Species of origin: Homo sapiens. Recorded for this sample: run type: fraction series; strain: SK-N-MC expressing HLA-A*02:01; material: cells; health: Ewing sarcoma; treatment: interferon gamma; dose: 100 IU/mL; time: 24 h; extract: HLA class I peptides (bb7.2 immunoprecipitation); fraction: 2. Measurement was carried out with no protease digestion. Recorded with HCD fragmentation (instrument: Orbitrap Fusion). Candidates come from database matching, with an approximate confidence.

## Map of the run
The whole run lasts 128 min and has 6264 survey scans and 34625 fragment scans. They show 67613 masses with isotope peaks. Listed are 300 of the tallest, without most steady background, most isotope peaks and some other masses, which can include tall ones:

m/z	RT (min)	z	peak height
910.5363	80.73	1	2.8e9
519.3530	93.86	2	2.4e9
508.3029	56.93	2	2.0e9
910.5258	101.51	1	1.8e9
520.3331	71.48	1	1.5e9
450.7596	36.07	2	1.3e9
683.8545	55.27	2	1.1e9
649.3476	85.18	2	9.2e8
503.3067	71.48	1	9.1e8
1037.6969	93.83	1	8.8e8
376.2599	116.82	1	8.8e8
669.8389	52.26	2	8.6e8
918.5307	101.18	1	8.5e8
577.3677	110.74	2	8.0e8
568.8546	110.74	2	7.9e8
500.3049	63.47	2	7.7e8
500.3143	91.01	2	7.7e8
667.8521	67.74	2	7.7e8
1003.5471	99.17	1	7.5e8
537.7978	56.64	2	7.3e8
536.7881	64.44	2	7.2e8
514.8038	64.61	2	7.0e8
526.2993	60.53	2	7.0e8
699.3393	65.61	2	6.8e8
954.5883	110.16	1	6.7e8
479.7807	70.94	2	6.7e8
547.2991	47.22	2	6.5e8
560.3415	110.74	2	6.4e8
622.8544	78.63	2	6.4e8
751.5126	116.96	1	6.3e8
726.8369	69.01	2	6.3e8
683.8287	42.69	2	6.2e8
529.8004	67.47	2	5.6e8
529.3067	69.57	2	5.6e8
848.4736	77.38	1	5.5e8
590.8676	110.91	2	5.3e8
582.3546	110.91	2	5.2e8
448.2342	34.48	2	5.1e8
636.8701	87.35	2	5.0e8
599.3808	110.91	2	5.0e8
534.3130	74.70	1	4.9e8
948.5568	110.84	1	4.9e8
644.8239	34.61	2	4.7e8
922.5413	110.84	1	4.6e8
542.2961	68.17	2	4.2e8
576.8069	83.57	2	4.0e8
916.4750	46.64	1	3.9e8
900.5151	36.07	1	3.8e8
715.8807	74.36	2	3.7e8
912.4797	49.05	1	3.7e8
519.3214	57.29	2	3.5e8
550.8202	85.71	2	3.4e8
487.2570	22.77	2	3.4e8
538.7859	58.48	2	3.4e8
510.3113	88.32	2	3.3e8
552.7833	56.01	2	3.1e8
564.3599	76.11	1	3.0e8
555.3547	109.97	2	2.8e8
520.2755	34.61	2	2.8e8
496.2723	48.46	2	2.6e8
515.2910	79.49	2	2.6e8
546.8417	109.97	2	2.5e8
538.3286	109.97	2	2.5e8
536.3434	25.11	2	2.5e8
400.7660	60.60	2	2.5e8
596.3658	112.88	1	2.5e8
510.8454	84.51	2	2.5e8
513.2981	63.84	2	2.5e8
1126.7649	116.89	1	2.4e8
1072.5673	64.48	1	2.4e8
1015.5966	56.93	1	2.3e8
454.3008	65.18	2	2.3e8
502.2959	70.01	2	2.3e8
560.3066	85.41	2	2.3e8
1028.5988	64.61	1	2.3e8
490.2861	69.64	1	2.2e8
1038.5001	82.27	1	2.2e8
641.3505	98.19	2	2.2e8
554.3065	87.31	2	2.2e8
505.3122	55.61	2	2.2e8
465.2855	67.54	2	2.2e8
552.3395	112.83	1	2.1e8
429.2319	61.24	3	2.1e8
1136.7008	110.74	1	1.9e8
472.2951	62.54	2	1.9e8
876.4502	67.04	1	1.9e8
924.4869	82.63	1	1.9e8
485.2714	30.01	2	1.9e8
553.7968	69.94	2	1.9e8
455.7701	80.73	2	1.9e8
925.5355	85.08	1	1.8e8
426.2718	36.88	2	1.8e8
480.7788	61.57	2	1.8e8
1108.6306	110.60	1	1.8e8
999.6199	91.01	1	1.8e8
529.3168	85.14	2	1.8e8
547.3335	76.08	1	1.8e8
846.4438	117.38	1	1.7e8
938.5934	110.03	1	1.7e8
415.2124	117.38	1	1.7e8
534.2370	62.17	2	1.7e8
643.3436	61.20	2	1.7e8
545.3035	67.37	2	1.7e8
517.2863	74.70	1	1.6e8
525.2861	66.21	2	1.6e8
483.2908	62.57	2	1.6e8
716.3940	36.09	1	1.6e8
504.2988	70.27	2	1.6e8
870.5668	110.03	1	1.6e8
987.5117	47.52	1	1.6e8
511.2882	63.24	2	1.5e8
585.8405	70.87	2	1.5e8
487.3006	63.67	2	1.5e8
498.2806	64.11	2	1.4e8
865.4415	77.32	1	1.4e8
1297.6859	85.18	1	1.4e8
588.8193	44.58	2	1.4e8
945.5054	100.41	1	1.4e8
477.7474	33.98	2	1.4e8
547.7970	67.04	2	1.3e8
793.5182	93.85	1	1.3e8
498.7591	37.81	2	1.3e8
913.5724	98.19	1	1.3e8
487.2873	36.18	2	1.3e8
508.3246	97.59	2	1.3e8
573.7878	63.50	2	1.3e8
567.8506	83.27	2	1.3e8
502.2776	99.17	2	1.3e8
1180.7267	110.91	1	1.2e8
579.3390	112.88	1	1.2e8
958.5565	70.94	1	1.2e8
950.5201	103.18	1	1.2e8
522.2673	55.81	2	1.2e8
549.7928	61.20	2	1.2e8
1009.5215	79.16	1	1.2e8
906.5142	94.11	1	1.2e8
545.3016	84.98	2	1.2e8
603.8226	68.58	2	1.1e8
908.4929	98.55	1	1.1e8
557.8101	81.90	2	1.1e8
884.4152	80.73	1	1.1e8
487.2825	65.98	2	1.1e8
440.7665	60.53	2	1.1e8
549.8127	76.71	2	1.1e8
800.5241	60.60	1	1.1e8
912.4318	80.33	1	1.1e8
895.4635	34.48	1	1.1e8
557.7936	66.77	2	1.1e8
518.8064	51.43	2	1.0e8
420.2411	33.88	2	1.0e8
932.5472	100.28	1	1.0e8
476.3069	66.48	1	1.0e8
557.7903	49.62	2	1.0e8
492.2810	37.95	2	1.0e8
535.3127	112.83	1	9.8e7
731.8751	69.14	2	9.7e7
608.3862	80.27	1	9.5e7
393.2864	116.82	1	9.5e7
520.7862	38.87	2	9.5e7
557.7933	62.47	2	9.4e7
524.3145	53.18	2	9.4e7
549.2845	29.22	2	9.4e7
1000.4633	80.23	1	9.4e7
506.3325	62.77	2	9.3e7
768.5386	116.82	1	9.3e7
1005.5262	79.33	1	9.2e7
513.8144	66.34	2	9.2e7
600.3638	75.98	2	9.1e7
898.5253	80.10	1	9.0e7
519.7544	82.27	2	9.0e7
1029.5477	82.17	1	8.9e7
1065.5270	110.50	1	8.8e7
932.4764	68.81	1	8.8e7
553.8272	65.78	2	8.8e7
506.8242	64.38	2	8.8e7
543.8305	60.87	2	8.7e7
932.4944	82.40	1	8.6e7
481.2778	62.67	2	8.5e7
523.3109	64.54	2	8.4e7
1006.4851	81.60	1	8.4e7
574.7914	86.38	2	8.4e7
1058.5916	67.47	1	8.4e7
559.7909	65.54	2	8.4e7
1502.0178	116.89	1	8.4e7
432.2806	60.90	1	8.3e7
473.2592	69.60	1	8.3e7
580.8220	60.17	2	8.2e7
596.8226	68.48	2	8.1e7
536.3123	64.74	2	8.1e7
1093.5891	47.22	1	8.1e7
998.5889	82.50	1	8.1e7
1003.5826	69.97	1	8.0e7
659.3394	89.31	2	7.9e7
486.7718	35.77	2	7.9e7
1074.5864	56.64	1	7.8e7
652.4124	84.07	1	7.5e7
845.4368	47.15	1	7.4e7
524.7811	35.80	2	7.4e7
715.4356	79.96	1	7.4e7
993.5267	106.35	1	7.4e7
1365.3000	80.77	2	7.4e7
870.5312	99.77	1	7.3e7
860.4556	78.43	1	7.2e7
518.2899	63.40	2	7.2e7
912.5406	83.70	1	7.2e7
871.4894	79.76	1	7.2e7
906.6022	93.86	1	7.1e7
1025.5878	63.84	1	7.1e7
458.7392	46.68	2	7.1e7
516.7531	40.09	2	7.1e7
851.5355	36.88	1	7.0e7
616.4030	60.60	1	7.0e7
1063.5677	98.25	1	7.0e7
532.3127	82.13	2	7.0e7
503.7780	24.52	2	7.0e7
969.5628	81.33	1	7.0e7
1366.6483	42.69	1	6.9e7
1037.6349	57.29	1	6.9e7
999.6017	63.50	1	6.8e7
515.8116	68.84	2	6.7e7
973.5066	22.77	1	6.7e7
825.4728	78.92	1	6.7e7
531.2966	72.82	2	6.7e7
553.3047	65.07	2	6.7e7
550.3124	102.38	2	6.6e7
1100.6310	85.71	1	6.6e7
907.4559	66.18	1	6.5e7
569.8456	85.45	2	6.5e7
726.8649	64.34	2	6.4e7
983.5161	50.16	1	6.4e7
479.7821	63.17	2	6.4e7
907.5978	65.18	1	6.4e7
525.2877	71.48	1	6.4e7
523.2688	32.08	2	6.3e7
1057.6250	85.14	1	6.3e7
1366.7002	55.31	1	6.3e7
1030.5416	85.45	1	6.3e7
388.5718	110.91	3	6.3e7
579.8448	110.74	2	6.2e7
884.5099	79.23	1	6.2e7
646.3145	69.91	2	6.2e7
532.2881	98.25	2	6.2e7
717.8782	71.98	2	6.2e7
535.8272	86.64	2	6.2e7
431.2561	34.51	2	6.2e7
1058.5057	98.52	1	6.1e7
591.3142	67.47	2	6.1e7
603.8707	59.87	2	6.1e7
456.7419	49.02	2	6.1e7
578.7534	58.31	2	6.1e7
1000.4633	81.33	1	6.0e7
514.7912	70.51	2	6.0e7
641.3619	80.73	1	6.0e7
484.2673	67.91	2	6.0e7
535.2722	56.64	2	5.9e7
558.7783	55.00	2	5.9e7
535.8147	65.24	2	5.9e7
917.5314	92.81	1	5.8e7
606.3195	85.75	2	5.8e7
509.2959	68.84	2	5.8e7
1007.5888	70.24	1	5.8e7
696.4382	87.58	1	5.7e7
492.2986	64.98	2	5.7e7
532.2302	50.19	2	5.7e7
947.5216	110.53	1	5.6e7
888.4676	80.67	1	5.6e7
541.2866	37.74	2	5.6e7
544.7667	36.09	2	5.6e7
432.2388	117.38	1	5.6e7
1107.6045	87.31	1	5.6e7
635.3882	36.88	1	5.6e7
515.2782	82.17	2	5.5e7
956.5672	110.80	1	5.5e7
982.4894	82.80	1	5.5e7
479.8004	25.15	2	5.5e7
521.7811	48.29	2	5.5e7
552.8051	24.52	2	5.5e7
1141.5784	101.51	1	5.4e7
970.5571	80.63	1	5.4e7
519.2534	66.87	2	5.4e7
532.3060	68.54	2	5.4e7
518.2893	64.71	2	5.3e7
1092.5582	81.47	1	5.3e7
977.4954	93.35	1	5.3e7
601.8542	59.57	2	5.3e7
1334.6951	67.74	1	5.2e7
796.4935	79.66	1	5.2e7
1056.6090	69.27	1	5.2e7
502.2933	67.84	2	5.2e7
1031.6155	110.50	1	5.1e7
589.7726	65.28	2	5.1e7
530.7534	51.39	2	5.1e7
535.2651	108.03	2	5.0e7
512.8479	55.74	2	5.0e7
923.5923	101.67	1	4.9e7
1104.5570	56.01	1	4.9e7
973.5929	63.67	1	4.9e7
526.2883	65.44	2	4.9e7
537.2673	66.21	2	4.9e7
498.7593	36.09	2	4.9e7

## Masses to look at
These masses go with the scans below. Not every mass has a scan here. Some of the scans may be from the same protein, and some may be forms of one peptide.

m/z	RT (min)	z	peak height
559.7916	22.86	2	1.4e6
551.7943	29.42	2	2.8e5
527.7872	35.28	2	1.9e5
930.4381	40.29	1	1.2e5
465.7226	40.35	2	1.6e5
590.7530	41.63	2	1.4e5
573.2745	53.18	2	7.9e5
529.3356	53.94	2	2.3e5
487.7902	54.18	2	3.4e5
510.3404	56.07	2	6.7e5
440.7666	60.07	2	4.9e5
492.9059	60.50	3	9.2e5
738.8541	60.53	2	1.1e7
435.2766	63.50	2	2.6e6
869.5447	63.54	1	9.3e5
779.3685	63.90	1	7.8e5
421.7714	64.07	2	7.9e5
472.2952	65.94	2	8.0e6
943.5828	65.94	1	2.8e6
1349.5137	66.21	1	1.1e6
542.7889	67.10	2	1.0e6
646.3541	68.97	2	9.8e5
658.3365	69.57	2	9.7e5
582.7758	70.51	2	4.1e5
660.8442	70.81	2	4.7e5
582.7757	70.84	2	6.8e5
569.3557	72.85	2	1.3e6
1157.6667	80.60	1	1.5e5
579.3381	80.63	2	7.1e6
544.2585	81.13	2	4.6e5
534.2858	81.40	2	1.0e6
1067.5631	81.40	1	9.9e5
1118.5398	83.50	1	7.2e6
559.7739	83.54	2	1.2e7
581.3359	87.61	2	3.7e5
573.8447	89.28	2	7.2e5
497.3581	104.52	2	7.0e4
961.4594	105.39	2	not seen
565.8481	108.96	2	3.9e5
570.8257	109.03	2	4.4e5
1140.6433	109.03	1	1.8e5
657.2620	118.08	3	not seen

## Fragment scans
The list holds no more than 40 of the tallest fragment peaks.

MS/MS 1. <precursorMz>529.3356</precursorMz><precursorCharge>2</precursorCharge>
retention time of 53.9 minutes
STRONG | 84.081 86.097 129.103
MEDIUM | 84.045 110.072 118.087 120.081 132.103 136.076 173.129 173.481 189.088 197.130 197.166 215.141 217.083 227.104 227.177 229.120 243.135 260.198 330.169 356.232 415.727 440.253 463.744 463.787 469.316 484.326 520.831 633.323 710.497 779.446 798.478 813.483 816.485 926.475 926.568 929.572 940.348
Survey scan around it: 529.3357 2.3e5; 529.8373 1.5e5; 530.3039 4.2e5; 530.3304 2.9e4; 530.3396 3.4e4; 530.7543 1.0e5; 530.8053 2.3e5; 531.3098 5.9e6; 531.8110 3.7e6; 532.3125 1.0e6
Match: KLNKIISEI - 0.98
From: Nuclear receptor subfamily 2 group E member 1 (NR2E1, Q9Y466)
Peak identities: imm. E-H2O 84.045, imm. K-NH3 84.081, imm. L/I 86.097, y1 132.103, y2-H2O 243.135, y3-H2O 330.169, b3 356.232, b8^2+ 463.787, internal-LNKI 469.316, b4 484.326, prec-NH3^2+ 520.831, b6 710.497, y7-H2O 798.478, y7 816.485, b8 926.568, y8 929.572

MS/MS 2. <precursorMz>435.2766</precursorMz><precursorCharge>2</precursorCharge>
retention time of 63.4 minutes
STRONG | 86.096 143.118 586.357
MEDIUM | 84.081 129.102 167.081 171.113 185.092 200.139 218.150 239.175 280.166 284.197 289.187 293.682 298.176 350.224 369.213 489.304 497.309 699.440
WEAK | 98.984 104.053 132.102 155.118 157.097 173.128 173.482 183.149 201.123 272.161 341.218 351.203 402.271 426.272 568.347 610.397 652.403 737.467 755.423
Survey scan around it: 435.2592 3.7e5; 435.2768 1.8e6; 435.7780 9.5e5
Match: GLLPSLAKA - 0.99
From: Zinc finger protein 18 (ZNF18, P17022)
Peak identities: imm. K-NH3 84.081, imm. L/I 86.096, a2 143.118, internal-PS-CO 157.097, internal-PS-H2O 167.081, b2 171.113, internal-PS 185.092, y2-H2O 200.139, y2-NH3 201.123, y2 218.150, y3-NH3 272.161, internal-LPS-H2O 280.166, b3 284.197, y3 289.187, y6^2+ 293.682, internal-LPS 298.176, y7-H2O^2+ 341.218, y7^2+ 350.224, internal-PSLA 369.213, y4 402.271, prec-H2O^2+ 426.272, y5 489.304, internal-PSLAK 497.309, y6-H2O 568.347, y6 586.357, b7 652.403, y7 699.440

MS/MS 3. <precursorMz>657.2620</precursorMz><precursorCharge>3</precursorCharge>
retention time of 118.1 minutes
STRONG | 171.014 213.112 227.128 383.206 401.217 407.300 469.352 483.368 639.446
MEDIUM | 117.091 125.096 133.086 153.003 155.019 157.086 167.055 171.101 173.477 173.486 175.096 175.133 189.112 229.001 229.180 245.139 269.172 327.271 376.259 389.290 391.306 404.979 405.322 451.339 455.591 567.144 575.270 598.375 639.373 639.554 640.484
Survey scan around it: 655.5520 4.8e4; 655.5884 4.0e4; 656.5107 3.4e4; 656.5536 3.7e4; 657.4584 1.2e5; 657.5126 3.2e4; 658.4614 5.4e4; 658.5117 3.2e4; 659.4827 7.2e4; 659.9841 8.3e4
Match: no peptide assigned

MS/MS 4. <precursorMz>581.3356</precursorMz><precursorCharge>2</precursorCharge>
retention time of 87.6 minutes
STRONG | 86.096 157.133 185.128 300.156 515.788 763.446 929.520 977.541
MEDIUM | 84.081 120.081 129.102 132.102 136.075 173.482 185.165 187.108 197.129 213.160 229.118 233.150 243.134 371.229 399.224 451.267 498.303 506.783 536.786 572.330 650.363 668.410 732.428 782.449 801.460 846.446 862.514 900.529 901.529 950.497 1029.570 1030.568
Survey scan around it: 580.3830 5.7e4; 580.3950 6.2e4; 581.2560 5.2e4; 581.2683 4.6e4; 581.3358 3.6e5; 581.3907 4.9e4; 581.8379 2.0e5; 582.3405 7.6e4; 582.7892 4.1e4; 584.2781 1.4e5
Match: ALDVIRNFTL - 0.99
From: RNA-binding protein RO60 (RO60, P10155)
Peak identities: imm. L/I 86.096, imm. F 120.081, y1 132.102, a2 157.133, b2 185.128, internal-VI-CO 185.165, internal-VI 213.160, internal-LD 229.118, y2 233.150, b3 300.156, a4 371.229, b4 399.224, b9-H2O^2+ 506.783, b9^2+ 515.788, prec-H2O^2+ 572.330, y5 650.363, b6 668.410, y6 763.446, b7 782.449, y7 862.514, a8 901.529, b8 929.520, y8 977.541, b9 1030.568

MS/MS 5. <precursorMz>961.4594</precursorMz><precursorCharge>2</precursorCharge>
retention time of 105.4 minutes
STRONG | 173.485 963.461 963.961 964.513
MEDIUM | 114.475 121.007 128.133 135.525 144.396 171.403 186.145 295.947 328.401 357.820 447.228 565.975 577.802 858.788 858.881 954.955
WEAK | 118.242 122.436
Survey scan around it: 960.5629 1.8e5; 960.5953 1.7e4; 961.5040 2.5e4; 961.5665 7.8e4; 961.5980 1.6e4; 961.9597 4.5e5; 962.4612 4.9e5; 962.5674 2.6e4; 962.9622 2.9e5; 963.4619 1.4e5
Match: unidentified

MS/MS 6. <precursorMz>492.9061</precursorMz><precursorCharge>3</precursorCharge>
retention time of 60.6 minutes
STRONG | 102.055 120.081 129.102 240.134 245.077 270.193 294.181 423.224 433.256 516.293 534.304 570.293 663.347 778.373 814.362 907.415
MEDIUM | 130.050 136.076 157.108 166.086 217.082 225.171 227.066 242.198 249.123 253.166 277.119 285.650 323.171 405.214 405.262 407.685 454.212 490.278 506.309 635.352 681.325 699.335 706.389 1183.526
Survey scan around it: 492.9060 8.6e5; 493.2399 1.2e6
Match: RLYTEDEFEKF - 0.99
From: ATP-dependent RNA helicase DHX33 (DHX33, Q9H6R0)
Peak identities: imm. E 102.055, imm. F 120.081, imm. Y 136.076, y1 166.086, internal-ED-CO 217.082, internal-ED-H2O 227.066, a2 242.198, internal-ED 245.077, internal-EF-CO 249.123, b2-NH3 253.166, b2 270.193, internal-EF 277.119, y4^2+ 285.650, y2 294.181, b5-H2O^2+ 323.171, y3-H2O 405.214, a3 405.262, y6^2+ 407.685, y3 423.224, b3 433.256, b7^2+ 454.212, a4 506.309, b4-H2O 516.293, b4 534.304, y4 570.293, a5 635.352, b5 663.347, y5-H2O 681.325, y5 699.335, b6 778.373, y6 814.362, b7 907.415, b9 1183.526

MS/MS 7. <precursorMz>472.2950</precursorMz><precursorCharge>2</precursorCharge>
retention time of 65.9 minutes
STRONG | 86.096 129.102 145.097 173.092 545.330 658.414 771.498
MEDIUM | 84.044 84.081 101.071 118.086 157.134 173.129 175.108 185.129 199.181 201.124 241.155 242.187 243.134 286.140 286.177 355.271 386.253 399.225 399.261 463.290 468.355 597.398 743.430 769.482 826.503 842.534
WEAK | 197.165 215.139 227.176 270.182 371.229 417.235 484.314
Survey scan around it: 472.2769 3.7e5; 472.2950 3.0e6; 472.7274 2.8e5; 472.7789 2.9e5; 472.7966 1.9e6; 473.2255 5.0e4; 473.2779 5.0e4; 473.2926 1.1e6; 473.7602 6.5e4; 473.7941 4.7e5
Match: TALLKIEGV - 0.99
From: Large ribosomal subunit protein eL33 (RPL35A, P18077)
Peak identities: imm. E-H2O 84.044, imm. K-NH3 84.081, imm. L/I 86.096, y1 118.086, a2 145.097, internal-AL-CO 157.134, b2 173.092, y2 175.108, internal-AL 185.129, internal-LL-CO 199.181, internal-IE-CO 215.139, internal-LL 227.176, internal-LK 242.187, internal-IE 243.134, y3-H2O 286.140, b3 286.177, internal-LLK 355.271, internal-KIE 371.229, y7^2+ 386.253, y4-H2O 399.225, b4 399.261, y4 417.235, prec-H2O^2+ 463.290, internal-LLKI 468.355, internal-LKIE 484.314, y5 545.330, y6 658.414, b7 769.482, y7 771.498, b8 826.503, y8 842.534

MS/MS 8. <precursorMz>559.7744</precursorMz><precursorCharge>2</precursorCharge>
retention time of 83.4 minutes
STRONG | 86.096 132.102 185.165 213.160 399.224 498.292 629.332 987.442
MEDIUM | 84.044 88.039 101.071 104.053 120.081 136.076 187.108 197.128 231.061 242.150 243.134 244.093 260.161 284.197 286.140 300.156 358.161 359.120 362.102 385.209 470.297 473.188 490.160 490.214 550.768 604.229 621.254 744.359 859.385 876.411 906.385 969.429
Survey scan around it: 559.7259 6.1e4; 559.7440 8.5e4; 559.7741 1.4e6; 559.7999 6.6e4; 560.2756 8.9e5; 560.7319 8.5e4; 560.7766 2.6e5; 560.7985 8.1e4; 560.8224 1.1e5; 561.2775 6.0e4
Match: VLADVMDDQL - 0.99
From: Protein virilizer homolog (VIRMA, Q69YN4)
Peak identities: imm. Q-NH3 84.044, imm. L/I 86.096, imm. D 88.039, imm. Q 101.071, imm. M 104.053, y1 132.102, a2 185.165, b2 213.160, internal-DD 231.061, y2-H2O 242.150, y2-NH3 243.134, internal-DQ 244.093, y2 260.161, b3 284.197, internal-ADV 286.140, internal-LAD 300.156, y3-NH3 358.161, internal-DDQ 359.120, internal-MDD 362.102, b4 399.224, a5 470.297, y4-NH3 473.188, internal-MDDQ 490.160, y4 490.214, b5 498.292, prec-H2O^2+ 550.768, y5-NH3 604.229, y5 621.254, b6 629.332, b7 744.359, b8 859.385, y8 906.385, b9-H2O 969.429, b9 987.442

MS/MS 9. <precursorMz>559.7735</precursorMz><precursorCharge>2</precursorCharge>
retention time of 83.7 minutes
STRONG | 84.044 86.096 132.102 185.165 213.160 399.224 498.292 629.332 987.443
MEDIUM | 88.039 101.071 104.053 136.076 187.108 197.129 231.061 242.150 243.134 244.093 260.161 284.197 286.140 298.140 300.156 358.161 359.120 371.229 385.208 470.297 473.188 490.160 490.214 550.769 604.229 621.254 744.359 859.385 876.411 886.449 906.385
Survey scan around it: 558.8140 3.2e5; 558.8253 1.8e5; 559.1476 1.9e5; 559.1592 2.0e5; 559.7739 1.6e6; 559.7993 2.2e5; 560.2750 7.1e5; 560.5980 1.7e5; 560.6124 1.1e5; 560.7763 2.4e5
Same precursor as scan 8 and at about the same time. Recurring here: that scan's b7, b8, b9, y1, y2, y4, y5 and y8.
Match: VLADVMDDQL - 0.99
From: Protein virilizer homolog (VIRMA, Q69YN4)
Peak identities: imm. Q-NH3 84.044, imm. L/I 86.096, imm. D 88.039, imm. Q 101.071, imm. M 104.053, y1 132.102, a2 185.165, b2 213.160, internal-DD 231.061, y2-H2O 242.150, y2-NH3 243.134, internal-DQ 244.093, y2 260.161, b3 284.197, internal-ADV 286.140, internal-LAD 300.156, y3-NH3 358.161, internal-DDQ 359.120, a4 371.229, b4 399.224, a5 470.297, y4-NH3 473.188, internal-MDDQ 490.160, y4 490.214, b5 498.292, prec-H2O^2+ 550.769, y5-NH3 604.229, y5 621.254, b6 629.332, b7 744.359, b8 859.385, y8 906.385, b9 987.443

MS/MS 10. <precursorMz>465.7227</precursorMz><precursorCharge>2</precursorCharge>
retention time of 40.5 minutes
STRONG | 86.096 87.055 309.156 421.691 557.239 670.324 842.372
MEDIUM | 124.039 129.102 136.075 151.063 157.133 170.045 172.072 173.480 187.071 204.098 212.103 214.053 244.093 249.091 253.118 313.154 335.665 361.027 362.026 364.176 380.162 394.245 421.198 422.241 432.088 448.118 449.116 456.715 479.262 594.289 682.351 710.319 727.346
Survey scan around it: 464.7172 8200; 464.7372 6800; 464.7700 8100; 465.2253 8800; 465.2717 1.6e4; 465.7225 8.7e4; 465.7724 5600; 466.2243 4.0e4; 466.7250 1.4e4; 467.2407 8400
Match: TM[+15.9949]PPNLGNA - 0.99
From: SH3KBP1-binding protein 1 (SHKBP1, Q8TBC3)
Peak identities: imm. L/I 86.096, imm. N 87.055, y2-NH3 187.071, y2 204.098, y3-NH3 244.093, b2 249.091, internal-PPN 309.156, internal-PPNL 422.241, prec-H2O^2+ 456.715, internal-PPNLG 479.262, b5 557.239, b6 670.324, y7 682.351, b7-NH3 710.319, b7 727.346

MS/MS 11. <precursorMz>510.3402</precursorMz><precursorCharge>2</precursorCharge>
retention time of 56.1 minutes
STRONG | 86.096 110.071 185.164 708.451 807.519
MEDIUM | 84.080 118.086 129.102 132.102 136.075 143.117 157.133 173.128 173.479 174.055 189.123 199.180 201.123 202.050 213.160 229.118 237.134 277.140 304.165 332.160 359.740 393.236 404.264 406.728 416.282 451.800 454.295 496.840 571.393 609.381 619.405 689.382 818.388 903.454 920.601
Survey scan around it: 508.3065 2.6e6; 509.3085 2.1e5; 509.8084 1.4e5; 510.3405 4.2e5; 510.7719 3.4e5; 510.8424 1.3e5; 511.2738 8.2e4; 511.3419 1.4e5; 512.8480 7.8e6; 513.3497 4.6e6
Match: VIVHRLLAV - 0.99
From: Exosome complex exonuclease RRP44 (DIS3, Q9Y2L1)
Peak identities: imm. L/I 86.096, imm. H 110.071, y1 118.086, a2 185.164, y2 189.123, b2 213.160, internal-VH 237.134, b6^2+ 359.740, internal-VHR 393.236, y7^2+ 404.264, b7^2+ 416.282, b8^2+ 451.800, y5 571.393, y6 708.451, y7 807.519, y8 920.601

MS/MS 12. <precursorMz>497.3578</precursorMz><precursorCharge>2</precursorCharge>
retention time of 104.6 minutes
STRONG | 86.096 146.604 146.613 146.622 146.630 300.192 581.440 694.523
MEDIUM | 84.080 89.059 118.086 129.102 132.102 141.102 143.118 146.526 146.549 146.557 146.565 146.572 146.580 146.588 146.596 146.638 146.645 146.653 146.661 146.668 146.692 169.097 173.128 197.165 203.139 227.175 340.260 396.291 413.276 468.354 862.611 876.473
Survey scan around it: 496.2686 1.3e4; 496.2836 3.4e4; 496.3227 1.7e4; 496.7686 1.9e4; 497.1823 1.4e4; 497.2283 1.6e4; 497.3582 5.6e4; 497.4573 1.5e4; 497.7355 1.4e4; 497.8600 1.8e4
Match: KLLLLLPAL - 0.99
From: Nuclear receptor subfamily 2 group E member 1 (NR2E1, Q9Y466)
Peak identities: imm. K-NH3 84.080, imm. L/I 86.096, y1 132.102, y2 203.139, y3 300.192, internal-LLL 340.260, b7^2+ 396.291, y4 413.276, b4 468.354, b5 581.440, b6 694.523, b8 862.611

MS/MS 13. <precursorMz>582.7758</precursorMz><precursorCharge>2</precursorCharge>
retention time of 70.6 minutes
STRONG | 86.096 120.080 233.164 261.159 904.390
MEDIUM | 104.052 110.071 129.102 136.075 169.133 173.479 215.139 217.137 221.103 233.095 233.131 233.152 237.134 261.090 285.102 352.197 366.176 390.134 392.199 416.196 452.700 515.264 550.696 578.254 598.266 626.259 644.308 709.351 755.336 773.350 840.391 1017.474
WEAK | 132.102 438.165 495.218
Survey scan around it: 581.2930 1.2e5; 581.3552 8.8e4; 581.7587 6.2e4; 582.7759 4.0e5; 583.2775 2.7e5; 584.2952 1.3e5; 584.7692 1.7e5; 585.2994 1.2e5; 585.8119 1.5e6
Match: FLMEEVHM[+15.9949]I - 0.99
From: ATP-binding cassette sub-family C member 5 (ABCC5, O15440)
Peak identities: imm. L/I 86.096, imm. M 104.052, imm. H 110.071, imm. F 120.080, y1 132.102, y2-CH4SO 215.139, internal-ME-CO 233.095, a2 233.164, internal-VH 237.134, internal-ME 261.090, b2 261.159, internal-HM[+15.9949] 285.102, y3-CH4SO 352.197, internal-EVH 366.176, internal-MEE 390.134, b3 392.199, y3 416.196, y7^2+ 452.700, internal-EEVH 495.218, y4 515.264, y5 644.308, y6-CH4SO 709.351, y6-H2O 755.336, y6 773.350, y7-CH4SO 840.391, y7 904.390, y8 1017.474

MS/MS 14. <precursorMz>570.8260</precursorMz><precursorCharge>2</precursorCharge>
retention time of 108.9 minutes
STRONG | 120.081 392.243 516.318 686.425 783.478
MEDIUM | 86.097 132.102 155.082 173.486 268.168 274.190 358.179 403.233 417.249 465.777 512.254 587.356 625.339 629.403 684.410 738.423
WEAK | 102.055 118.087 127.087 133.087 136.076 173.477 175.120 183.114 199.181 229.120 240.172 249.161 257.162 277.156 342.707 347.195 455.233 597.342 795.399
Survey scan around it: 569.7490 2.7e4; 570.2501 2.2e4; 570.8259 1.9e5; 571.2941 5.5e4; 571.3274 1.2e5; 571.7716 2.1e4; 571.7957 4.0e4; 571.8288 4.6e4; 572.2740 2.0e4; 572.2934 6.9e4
Match: [-17.0265]-QVFPGLLERV - 0.99
From: Ataxin-10 (ATXN10, Q9UBB4)
Peak identities: imm. L/I 86.097, imm. E 102.055, y1 118.087, imm. F 120.081, internal-PG-CO 127.087, internal-PG 155.082, a2 183.114, y2-NH3 257.162, internal-PGL 268.168, y2 274.190, b3 358.179, y7^2+ 392.243, y3 403.233, b4 455.233, y8^2+ 465.777, b5 512.254, y4 516.318, a6 597.342, b6 625.339, y5 629.403, y6 686.425, b7 738.423, y7 783.478

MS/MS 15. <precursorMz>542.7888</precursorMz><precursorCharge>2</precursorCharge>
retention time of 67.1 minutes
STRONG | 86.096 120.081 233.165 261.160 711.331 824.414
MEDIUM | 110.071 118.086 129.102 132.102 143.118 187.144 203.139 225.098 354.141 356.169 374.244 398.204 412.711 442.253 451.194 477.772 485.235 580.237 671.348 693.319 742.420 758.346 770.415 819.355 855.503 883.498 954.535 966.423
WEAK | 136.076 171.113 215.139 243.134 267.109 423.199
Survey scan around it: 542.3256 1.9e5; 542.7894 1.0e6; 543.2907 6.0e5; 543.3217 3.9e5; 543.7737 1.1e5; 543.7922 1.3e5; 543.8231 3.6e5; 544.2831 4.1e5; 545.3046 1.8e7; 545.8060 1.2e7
Match: FIIPESHEI - 0.98
From: Protein piccolo (PCLO, Q9Y6V0)
Peak identities: imm. L/I 86.096, imm. H 110.071, imm. F 120.081, y1 132.102, internal-SH 225.098, a2 233.165, y2-H2O 243.134, b2 261.160, internal-HE 267.109, internal-ESH 354.141, y6^2+ 356.169, b3 374.244, y3 398.204, internal-PESH 451.194, y4 485.235, internal-PESHE 580.237, y6-H2O 693.319, y6 711.331

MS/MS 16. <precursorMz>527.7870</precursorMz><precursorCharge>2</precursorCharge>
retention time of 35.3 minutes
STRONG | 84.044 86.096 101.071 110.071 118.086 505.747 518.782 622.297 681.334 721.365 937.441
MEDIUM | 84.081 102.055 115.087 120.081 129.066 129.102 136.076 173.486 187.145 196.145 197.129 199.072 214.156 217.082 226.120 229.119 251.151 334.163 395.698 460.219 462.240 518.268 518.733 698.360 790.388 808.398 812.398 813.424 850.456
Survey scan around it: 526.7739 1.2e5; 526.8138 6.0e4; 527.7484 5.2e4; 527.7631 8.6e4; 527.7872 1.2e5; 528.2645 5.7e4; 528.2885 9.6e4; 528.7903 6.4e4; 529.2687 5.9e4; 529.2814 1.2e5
Match: QIGRENPQL - 0.55
From: UV excision repair protein RAD23 homolog B (RAD23B, P54727), if the peptide is right
Peak identities: imm. E-H2O 84.044, imm. L/I 86.096, a1 101.071, imm. E 102.055, a2 214.156, b8^2+ 462.240, prec-H2O^2+ 518.782, b6-NH3 681.334, b6 698.360, y7 813.424

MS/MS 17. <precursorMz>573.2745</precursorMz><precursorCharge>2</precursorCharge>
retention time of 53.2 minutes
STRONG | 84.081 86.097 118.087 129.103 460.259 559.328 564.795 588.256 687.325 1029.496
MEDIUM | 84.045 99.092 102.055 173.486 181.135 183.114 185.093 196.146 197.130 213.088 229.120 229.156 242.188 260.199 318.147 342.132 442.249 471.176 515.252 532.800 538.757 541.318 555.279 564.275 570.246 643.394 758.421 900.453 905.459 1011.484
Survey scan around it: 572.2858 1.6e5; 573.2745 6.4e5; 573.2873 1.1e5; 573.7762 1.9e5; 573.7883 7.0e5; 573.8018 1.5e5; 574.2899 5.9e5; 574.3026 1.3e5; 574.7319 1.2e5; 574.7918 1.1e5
Match: no peptide assigned

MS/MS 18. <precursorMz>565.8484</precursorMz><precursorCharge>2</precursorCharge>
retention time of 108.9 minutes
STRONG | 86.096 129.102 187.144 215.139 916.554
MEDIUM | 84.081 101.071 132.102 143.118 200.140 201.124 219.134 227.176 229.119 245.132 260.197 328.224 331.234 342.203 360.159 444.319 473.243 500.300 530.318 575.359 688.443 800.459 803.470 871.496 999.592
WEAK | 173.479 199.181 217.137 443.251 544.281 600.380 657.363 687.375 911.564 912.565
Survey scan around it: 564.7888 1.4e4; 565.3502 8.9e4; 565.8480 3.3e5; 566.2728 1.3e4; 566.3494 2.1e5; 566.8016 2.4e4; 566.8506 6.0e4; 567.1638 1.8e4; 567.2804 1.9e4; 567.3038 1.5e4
Match: TLLDLMIAKI - 0.99
From: Ataxin-10 (ATXN10, Q9UBB4)
Peak identities: imm. K-NH3 84.081, imm. L/I 86.096, y1 132.102, a2 187.144, internal-LL-CO 199.181, internal-AK 200.140, internal-LD-CO 201.124, b2 215.139, internal-LM-CO 217.137, internal-LL 227.176, internal-LD 229.119, internal-LM 245.132, y2 260.197, b3 328.224, y3 331.234, internal-LLD 342.203, internal-DLM 360.159, b4 443.251, y4 444.319, internal-LDLM 473.243, b9^2+ 500.300, y5 575.359, b6 687.375, y6 688.443, b7 800.459, y7 803.470, b8 871.496, y8 916.554, b9 999.592

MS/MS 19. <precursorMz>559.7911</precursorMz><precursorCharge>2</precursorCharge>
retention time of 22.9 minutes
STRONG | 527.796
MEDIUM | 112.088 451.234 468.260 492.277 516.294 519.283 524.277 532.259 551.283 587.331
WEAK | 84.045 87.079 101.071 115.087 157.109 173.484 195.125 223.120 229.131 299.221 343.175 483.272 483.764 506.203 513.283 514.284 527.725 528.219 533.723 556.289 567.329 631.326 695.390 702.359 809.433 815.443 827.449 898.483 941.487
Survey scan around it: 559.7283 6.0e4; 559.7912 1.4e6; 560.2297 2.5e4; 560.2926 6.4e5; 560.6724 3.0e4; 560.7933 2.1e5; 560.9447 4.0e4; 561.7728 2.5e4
Match: RM[+15.9949]IDVQNRA - 0.90
From: GDP-L-fucose synthase (GFUS, Q13630)
Peak identities: imm. Q-NH3 84.045, imm. Q 101.071, imm. R-NH3 112.088, y2-NH3 229.131, y3-NH3 343.175, b4-CH4SO 468.260, prec-CH4SO^2+ 527.796, b4 532.259, prec-NH3^2+ 551.283, b5-CH4SO 567.329, y5 587.331, b5 631.326, b6-CH4SO 695.390, y6 702.359, b7-CH4SO 809.433, y7 815.443, y8-CH4SO 898.483

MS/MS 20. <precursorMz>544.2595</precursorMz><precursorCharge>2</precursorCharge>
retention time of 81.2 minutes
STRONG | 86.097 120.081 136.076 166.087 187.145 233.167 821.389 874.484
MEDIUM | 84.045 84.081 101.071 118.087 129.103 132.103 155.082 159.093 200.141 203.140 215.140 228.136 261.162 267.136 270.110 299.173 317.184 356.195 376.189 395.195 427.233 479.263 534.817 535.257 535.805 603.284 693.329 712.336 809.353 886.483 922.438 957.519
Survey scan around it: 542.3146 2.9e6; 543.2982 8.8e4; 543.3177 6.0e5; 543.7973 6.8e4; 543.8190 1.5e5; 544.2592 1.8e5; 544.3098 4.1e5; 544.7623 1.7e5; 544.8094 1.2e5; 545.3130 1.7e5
Match: FIDPGYQTF - 0.99
From: Zinc finger MYM-type protein 2 (ZMYM2, Q9UBW7)
Peak identities: imm. Q-NH3 84.045, imm. L/I 86.097, imm. Q 101.071, imm. F 120.081, imm. Y 136.076, internal-PG 155.082, y1 166.087, a2 233.167, b2 261.162, y2 267.136, internal-DPG 270.110, b3 376.189, y3 395.195, prec-H2O^2+ 535.257, b6 693.329, y6 712.336, y7-H2O 809.353, b7 821.389, b8 922.438

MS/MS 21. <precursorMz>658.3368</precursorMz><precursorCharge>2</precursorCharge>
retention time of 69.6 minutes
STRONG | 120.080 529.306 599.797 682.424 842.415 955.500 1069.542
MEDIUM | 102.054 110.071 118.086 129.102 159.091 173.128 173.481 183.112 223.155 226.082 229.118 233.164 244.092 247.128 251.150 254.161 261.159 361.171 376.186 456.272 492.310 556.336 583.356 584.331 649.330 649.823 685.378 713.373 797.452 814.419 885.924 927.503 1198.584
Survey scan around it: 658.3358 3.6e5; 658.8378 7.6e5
Match: RLWQEELNEV - 0.99
From: ATP-binding cassette sub-family C member 5 (ABCC5, O15440)
Peak identities: imm. E 102.054, y1 118.086, imm. W 159.091, internal-NE-H2O 226.082, y2-H2O 229.118, internal-NE 244.092, y2 247.128, y3 361.171, b3 456.272, a4 556.336, b4 584.331, b9^2+ 599.797, prec-H2O^2+ 649.330, prec-NH3^2+ 649.823, a5 685.378, b5 713.373, a6 814.419, b6 842.415, a7 927.503, b7 955.500, b8 1069.542, b9 1198.584

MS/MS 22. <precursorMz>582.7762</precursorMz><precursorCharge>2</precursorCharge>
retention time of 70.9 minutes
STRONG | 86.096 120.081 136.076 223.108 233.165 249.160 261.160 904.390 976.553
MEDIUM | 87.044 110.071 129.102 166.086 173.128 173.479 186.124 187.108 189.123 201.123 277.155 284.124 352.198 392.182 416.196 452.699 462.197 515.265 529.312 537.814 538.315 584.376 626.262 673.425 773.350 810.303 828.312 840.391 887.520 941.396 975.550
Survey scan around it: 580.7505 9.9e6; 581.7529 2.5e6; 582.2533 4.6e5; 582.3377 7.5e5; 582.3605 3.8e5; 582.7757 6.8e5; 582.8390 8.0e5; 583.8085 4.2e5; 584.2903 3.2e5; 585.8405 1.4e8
Same precursor as scan 13 and at about the same time. Shared peaks include that scan's b2, y3, y4, y6, y7 and y7^2+.
Match: FLMEEVHM[+15.9949]I - 0.99
From: ATP-binding cassette sub-family C member 5 (ABCC5, O15440)
Peak identities: imm. L/I 86.096, imm. H 110.071, imm. F 120.081, a2 233.165, b2 261.160, y3-CH4SO 352.198, y3 416.196, y7^2+ 452.699, y4 515.265, y6 773.350, y7-CH4SO 840.391, y7 904.390
Probably mixed in: YLDVSVGKIVA/2 at m/z 582.34, with y2 189.123, b2 277.155, b3 392.182, y7 673.425, y9 887.520, b9 975.550

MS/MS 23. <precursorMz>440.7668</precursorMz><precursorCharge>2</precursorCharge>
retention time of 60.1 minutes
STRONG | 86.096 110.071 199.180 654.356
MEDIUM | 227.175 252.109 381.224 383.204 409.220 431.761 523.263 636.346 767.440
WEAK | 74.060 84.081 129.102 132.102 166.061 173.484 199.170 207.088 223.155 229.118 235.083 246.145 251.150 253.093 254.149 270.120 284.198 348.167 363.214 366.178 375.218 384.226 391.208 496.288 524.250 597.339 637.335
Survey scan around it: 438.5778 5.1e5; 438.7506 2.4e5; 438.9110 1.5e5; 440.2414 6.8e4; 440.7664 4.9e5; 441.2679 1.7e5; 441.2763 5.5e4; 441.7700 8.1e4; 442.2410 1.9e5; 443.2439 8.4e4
Match: LLGTLHNL - 0.99
From: Protein virilizer homolog (VIRMA, Q69YN4)
Peak identities: imm. T 74.060, imm. L/I 86.096, imm. H 110.071, y1 132.102, a2 199.180, internal-LH-CO 223.155, b2 227.175, y2-NH3 229.118, y2 246.145, internal-LH 251.150, internal-HN 252.109, b3 284.198, y3-NH3 366.178, b7^2+ 375.218, y3 383.204, y7^2+ 384.226, internal-GTLH 409.220, prec-H2O^2+ 431.761, y4 496.288, y5 597.339, y6-H2O 636.346, y6-NH3 637.335, y6 654.356, y7 767.440

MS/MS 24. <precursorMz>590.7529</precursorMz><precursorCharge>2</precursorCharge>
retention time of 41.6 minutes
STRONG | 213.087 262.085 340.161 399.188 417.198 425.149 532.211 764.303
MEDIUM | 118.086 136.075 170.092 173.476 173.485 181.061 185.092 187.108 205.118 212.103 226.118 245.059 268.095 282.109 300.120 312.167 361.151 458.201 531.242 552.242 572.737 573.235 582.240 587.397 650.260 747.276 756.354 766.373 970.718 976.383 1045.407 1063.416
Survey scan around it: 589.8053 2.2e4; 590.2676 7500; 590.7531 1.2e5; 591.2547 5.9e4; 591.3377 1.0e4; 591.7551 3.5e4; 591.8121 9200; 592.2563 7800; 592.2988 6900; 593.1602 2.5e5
Match: NM[+15.9949]YPQNPDSV - 0.99
From: Signal transducer and activator of transcription 5B (STAT5B, P51692)
Peak identities: y1 118.086, imm. Y 136.075, internal-PD-CO 185.092, y2-H2O 187.108, y2 205.118, internal-NP 212.103, internal-PD 213.087, internal-PQ 226.118, b2-NH3 245.059, b2 262.085, internal-PDS-H2O 282.109, internal-PDS 300.120, internal-PQN 340.161, b3-CH4SO 361.151, y4-H2O 399.188, y4 417.198, b3 425.149, b4-CH4SO 458.201, y5 531.242, internal-PQNPD 552.242, prec-NH3^2+ 582.240, b5 650.260, b6-NH3 747.276, y7 756.354, b6 764.303, b8 976.383, b9-H2O 1045.407, b9 1063.416

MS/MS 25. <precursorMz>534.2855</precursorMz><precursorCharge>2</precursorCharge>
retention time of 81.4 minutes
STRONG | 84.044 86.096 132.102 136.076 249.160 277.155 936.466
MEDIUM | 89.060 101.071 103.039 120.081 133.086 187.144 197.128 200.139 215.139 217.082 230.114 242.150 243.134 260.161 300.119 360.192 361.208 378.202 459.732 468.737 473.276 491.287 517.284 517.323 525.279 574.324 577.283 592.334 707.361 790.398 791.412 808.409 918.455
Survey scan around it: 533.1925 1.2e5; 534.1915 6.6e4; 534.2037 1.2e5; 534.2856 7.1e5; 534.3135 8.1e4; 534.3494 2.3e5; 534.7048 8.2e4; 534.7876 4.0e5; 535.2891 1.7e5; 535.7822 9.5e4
Match: YLTITDTQL - 0.99
From: RRP12-like protein (RRP12, Q5JTH9)
Peak identities: imm. Q-NH3 84.044, imm. L/I 86.096, imm. Q 101.071, y1 132.102, imm. Y 136.076, internal-LT-CO 187.144, internal-LT-H2O 197.128, internal-LT 215.139, internal-TD 217.082, internal-TQ 230.114, y2-H2O 242.150, y2-NH3 243.134, a2 249.160, y2 260.161, b2 277.155, b3-H2O 360.192, y3 361.208, b3 378.202, b4-H2O 473.276, b4 491.287, prec-H2O^2+ 525.279, b5-H2O 574.324, y5 577.283, b5 592.334, b6 707.361, b7-H2O 790.398, y7 791.412, b7 808.409, b8-H2O 918.455, b8 936.466

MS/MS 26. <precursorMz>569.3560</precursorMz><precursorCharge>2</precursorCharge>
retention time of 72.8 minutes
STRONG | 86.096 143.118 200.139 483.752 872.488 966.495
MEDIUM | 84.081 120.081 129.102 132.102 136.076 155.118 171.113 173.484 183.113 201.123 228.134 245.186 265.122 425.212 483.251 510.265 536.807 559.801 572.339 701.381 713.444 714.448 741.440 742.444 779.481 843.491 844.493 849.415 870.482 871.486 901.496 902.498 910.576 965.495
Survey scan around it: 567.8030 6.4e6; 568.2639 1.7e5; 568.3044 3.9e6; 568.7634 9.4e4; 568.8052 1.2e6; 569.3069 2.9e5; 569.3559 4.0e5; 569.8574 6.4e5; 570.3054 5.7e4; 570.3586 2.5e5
Match: NLFKKVYLL - 0.90
From: PCI domain-containing protein 2 (PCID2, Q5JVF3)
Peak identities: imm. K-NH3 84.081, imm. L/I 86.096, imm. F 120.081, y1 132.102, imm. Y 136.076, a2 200.139, b2 228.134, y2 245.186, b6-NH3 713.444, y7 910.576

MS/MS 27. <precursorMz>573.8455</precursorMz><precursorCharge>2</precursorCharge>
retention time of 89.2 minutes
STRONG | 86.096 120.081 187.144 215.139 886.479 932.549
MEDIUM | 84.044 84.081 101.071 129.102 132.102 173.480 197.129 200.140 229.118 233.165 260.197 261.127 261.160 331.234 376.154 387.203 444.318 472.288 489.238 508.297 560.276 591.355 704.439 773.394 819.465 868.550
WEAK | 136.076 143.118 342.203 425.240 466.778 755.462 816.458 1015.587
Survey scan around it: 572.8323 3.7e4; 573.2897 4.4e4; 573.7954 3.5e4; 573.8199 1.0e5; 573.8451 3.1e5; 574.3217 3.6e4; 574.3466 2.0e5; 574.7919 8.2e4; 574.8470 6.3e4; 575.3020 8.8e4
Relative to scan 18, this peptide measures about 15.99 Da heavier. Shared peaks include scan 18's b2, y1, y2, y3 and y4. Moved by the same mass, divided by the ion's charge: scan 18's b7 to 816.458, b9 to 1015.587, b9^2+ to 508.297, y5 to 591.355, y6 to 704.439.
Match: TLLDLM[+15.9949]IAKI - 0.99
From: Ataxin-10 (ATXN10, Q9UBB4)
Peak identities: imm. K-NH3 84.081, imm. L/I 86.096, y1 132.102, a2 187.144, b2-H2O 197.129, internal-AK 200.140, b2 215.139, internal-LD 229.118, y2 260.197, internal-LM[+15.9949] 261.127, y3 331.234, internal-LLD 342.203, internal-DLM[+15.9949] 376.154, b4-H2O 425.240, y4 444.318, y8^2+ 466.778, internal-LDLM[+15.9949] 489.238, b9^2+ 508.297, y5 591.355, y6 704.439, y7-CH4SO 755.462, b7 816.458, y7 819.465, y8-CH4SO 868.550, y8 932.549, b9 1015.587

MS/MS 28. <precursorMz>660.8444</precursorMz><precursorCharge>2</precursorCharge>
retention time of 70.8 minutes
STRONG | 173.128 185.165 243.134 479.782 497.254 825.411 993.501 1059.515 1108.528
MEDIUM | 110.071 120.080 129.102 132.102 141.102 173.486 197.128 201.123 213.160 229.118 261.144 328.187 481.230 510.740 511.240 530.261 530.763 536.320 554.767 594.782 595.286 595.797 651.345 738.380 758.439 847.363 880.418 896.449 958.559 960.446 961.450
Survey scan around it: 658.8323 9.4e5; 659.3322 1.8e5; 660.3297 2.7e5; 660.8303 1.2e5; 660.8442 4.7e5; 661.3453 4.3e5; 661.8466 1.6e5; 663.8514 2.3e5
Match: VLDPASSDFTRL - 0.99
From: RRP12-like protein (RRP12, Q5JTH9)
Peak identities: imm. F 120.080, y1 132.102, a2 185.165, internal-LD-CO 201.123, b2 213.160, internal-LD 229.118, b3 328.187, y9^2+ 497.254, y4 536.320, y10^2+ 554.767, y5 651.345, y6 738.380, y7 825.411, y8 896.449, y9 993.501, y10 1108.528

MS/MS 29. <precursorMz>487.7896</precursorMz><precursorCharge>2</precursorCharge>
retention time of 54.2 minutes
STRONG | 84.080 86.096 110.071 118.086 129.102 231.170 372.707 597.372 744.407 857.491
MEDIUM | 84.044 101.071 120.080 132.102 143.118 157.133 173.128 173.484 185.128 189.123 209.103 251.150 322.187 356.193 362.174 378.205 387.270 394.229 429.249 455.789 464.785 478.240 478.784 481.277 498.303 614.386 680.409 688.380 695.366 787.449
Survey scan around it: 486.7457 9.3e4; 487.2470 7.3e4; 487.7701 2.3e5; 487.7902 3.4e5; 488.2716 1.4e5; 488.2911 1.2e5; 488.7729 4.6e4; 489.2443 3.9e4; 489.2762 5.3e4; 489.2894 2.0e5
Match: KLGAQVM[+15.9949]LV - 0.60; alternatively KGVVGGVM[+15.9949]IV - 0.35
Different peptides fit this precursor.
From: ATP-dependent DNA helicase PIF1 (PIF1, Q9H611), if the peptide is right
Peak identities for the first candidate: imm. Q-NH3 84.044, imm. K-NH3 84.080, imm. L/I 86.096, imm. Q 101.071, y1 118.086, y2 231.170, internal-GAQV 356.193, b7^2+ 372.707, y3 378.205, b8^2+ 429.249, prec-CH4SO^2+ 455.789, prec-H2O^2+ 478.784, b5-NH3 481.277, b5 498.303, b6 597.372, b7-CH4SO 680.409, b7 744.407, b8 857.491

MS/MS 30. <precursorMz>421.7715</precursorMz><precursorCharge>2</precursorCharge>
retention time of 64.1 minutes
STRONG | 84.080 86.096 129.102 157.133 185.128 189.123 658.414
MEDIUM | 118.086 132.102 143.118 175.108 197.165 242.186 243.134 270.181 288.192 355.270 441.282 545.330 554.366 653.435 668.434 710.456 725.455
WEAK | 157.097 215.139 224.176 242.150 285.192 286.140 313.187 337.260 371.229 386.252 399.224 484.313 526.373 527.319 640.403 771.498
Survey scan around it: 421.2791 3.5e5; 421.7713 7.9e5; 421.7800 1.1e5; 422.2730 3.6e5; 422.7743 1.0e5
Against scan 7, the neutral mass is about 101.05 Da lighter. The peaks in common include that scan's y1, y2, y5, y6, y7 and y7^2+. Shifted by that mass: that scan's b3 to 185.128 (b2 here), b7 to 668.434 (b6 here), b8 to 725.455 (b7 here).
Match: ALLKIEGV - 0.99
From: Large ribosomal subunit protein eL33 (RPL35A, P18077)
Peak identities: imm. K-NH3 84.080, imm. L/I 86.096, y1 118.086, y2-H2O 157.097, a2 157.133, y2 175.108, b2 185.128, internal-IE-CO 215.139, internal-LK 242.186, internal-IE 243.134, y3-H2O 286.140, internal-LLK 355.270, internal-KIE 371.229, y7^2+ 386.252, y4-H2O 399.224, internal-LKIE 484.313, y5-H2O 527.319, y5 545.330, y6-H2O 640.403, y6 658.414, b6 668.434, b7 725.455, y7 771.498

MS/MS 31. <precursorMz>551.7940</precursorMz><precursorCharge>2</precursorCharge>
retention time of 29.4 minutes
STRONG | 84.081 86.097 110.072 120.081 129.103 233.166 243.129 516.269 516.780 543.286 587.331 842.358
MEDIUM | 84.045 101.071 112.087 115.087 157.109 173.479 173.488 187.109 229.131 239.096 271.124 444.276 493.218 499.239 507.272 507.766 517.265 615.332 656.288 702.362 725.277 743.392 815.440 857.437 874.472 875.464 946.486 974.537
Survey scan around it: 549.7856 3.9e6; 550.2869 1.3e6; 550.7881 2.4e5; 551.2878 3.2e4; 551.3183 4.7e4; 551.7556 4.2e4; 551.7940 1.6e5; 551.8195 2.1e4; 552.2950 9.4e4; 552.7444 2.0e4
Compared with scan 19, the neutral mass is about 15.99 Da lighter. Shared peaks include scan 19's y5, y6 and y7. Moved by the same mass: that scan's b4 to 516.269, b5 to 615.332.
Match: RMIDVQNRA - 0.99
From: GDP-L-fucose synthase (GFUS, Q13630)
Peak identities: imm. Q-NH3 84.045, imm. L/I 86.097, imm. Q 101.071, imm. R-NH3 112.087, y2-NH3 229.131, b2-NH3 271.124, b4-NH3 499.239, b8^2+ 507.272, b4 516.269, prec-NH3^2+ 543.286, y5 587.331, b5 615.332, y6 702.362, b6 743.392, y7 815.440, b7 857.437, y8 946.486

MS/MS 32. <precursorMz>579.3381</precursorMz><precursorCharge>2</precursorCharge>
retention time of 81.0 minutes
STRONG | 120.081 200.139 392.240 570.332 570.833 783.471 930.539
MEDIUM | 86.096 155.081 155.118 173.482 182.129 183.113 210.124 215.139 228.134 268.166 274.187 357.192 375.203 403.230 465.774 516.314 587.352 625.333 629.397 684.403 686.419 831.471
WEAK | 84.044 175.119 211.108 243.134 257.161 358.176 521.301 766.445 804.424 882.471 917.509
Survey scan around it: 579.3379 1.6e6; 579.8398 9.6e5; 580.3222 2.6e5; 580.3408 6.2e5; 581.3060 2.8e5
Relative to scan 14, this peptide measures about 17.02 Da heavier. Shared peaks include scan 14's y2, y3, y4, y5, y6, y7, y7^2+ and y8^2+. Moved by the same mass: that scan's b3 to 375.203.
Match: QVFPGLLERV - 0.99
From: Ataxin-10 (ATXN10, Q9UBB4)
Peak identities: imm. E-H2O 84.044, imm. L/I 86.096, imm. F 120.081, internal-PG 155.081, a2 200.139, b2-H2O 210.124, b2-NH3 211.108, internal-LE-CO 215.139, b2 228.134, internal-LE 243.134, y2-NH3 257.161, internal-PGL 268.166, y2 274.187, b3-H2O 357.192, b3-NH3 358.176, b3 375.203, y7^2+ 392.240, y3 403.230, y8^2+ 465.774, y4 516.314, prec-H2O^2+ 570.332, prec-H2O^2+ isotope 570.833, b6-NH3 625.333, y5 629.397, y6 686.419, y7-NH3 766.445, y7 783.471, y8 930.539

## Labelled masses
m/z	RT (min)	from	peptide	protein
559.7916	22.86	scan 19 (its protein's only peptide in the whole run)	RM[+15.9949]IDVQNRA	GFUS (rests on one peptide)
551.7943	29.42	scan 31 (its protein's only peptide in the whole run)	RMIDVQNRA	GFUS (rests on one peptide)
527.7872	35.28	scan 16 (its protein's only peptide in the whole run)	QIGRENPQL (uncertain)	RAD23B, if the peptide is right (rests on one peptide)
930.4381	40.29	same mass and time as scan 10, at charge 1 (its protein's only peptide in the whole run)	TM[+15.9949]PPNLGNA	SHKBP1 (rests on one peptide)
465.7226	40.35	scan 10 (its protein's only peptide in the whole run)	TM[+15.9949]PPNLGNA	SHKBP1 (rests on one peptide)
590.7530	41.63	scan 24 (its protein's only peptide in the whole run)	NM[+15.9949]YPQNPDSV	STAT5B (rests on one peptide)
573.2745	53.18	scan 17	unknown	-
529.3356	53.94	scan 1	KLNKIISEI	NR2E1
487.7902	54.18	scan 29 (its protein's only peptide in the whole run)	KLGAQVM[+15.9949]LV (uncertain)	PIF1, if the peptide is right (rests on one peptide)
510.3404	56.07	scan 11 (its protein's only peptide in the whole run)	VIVHRLLAV	DIS3 (rests on one peptide)
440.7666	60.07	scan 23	LLGTLHNL	VIRMA
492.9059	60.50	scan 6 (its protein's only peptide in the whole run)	RLYTEDEFEKF	DHX33 (rests on one peptide)
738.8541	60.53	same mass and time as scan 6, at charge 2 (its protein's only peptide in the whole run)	RLYTEDEFEKF	DHX33 (rests on one peptide)
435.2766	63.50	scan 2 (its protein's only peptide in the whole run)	GLLPSLAKA	ZNF18 (rests on one peptide)
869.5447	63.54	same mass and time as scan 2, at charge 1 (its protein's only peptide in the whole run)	GLLPSLAKA	ZNF18 (rests on one peptide)
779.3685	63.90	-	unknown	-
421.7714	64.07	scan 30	ALLKIEGV	RPL35A
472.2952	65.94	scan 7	TALLKIEGV	RPL35A
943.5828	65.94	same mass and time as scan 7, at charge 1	TALLKIEGV	RPL35A
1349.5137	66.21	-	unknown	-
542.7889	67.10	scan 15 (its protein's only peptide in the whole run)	FIIPESHEI	PCLO (rests on one peptide)
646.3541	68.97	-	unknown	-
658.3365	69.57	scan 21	RLWQEELNEV	ABCC5
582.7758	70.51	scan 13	FLMEEVHM[+15.9949]I	ABCC5
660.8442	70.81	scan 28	VLDPASSDFTRL	RRP12
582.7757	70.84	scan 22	FLMEEVHM[+15.9949]I	ABCC5
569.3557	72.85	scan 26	NLFKKVYLL	PCID2
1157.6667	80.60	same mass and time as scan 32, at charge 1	QVFPGLLERV	ATXN10
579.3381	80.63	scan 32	QVFPGLLERV	ATXN10
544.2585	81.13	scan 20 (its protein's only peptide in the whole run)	FIDPGYQTF	ZMYM2 (rests on one peptide)
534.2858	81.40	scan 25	YLTITDTQL	RRP12
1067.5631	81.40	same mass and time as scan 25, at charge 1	YLTITDTQL	RRP12
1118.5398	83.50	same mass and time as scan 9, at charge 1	VLADVMDDQL	VIRMA
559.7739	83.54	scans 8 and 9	VLADVMDDQL	VIRMA
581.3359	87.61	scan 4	ALDVIRNFTL	RO60
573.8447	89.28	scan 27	TLLDLM[+15.9949]IAKI	ATXN10
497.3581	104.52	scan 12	KLLLLLPAL	NR2E1
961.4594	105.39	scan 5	unknown	-
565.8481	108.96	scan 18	TLLDLMIAKI	ATXN10
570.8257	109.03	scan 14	[-17.0265]-QVFPGLLERV	ATXN10
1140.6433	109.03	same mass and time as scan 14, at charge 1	[-17.0265]-QVFPGLLERV	ATXN10
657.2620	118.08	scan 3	unknown	-

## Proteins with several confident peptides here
- Scans 1 and 12: 2 peptides of Nuclear receptor subfamily 2 group E member 1 (NR2E1, Q9Y466). These scans cover residues 257-265 and 342-350 of its 385 residues.
- Scans 7 and 30: 2 peptides of Large ribosomal subunit protein eL33 (RPL35A, P18077). These scans cover residues 25-33 of its 110 residues.
- Scans 8, 9 and 23: 2 peptides of Protein virilizer homolog (VIRMA, Q69YN4). These scans cover residues 792-799 and 1519-1528 of its 1812 residues.
- Scans 13, 21 and 22: 2 peptides of ATP-binding cassette sub-family C member 5 (ABCC5, O15440). These scans cover residues 151-160 and 471-479 of its 1437 residues.
- Scans 14, 18, 27 and 32: 2 peptides of Ataxin-10 (ATXN10, Q9UBB4). These scans cover residues 245-254 and 324-333 of its 475 residues.
- Scans 25 and 28: 2 peptides of RRP12-like protein (RRP12, Q5JTH9). These scans cover residues 720-728 and 740-751 of its 1297 residues.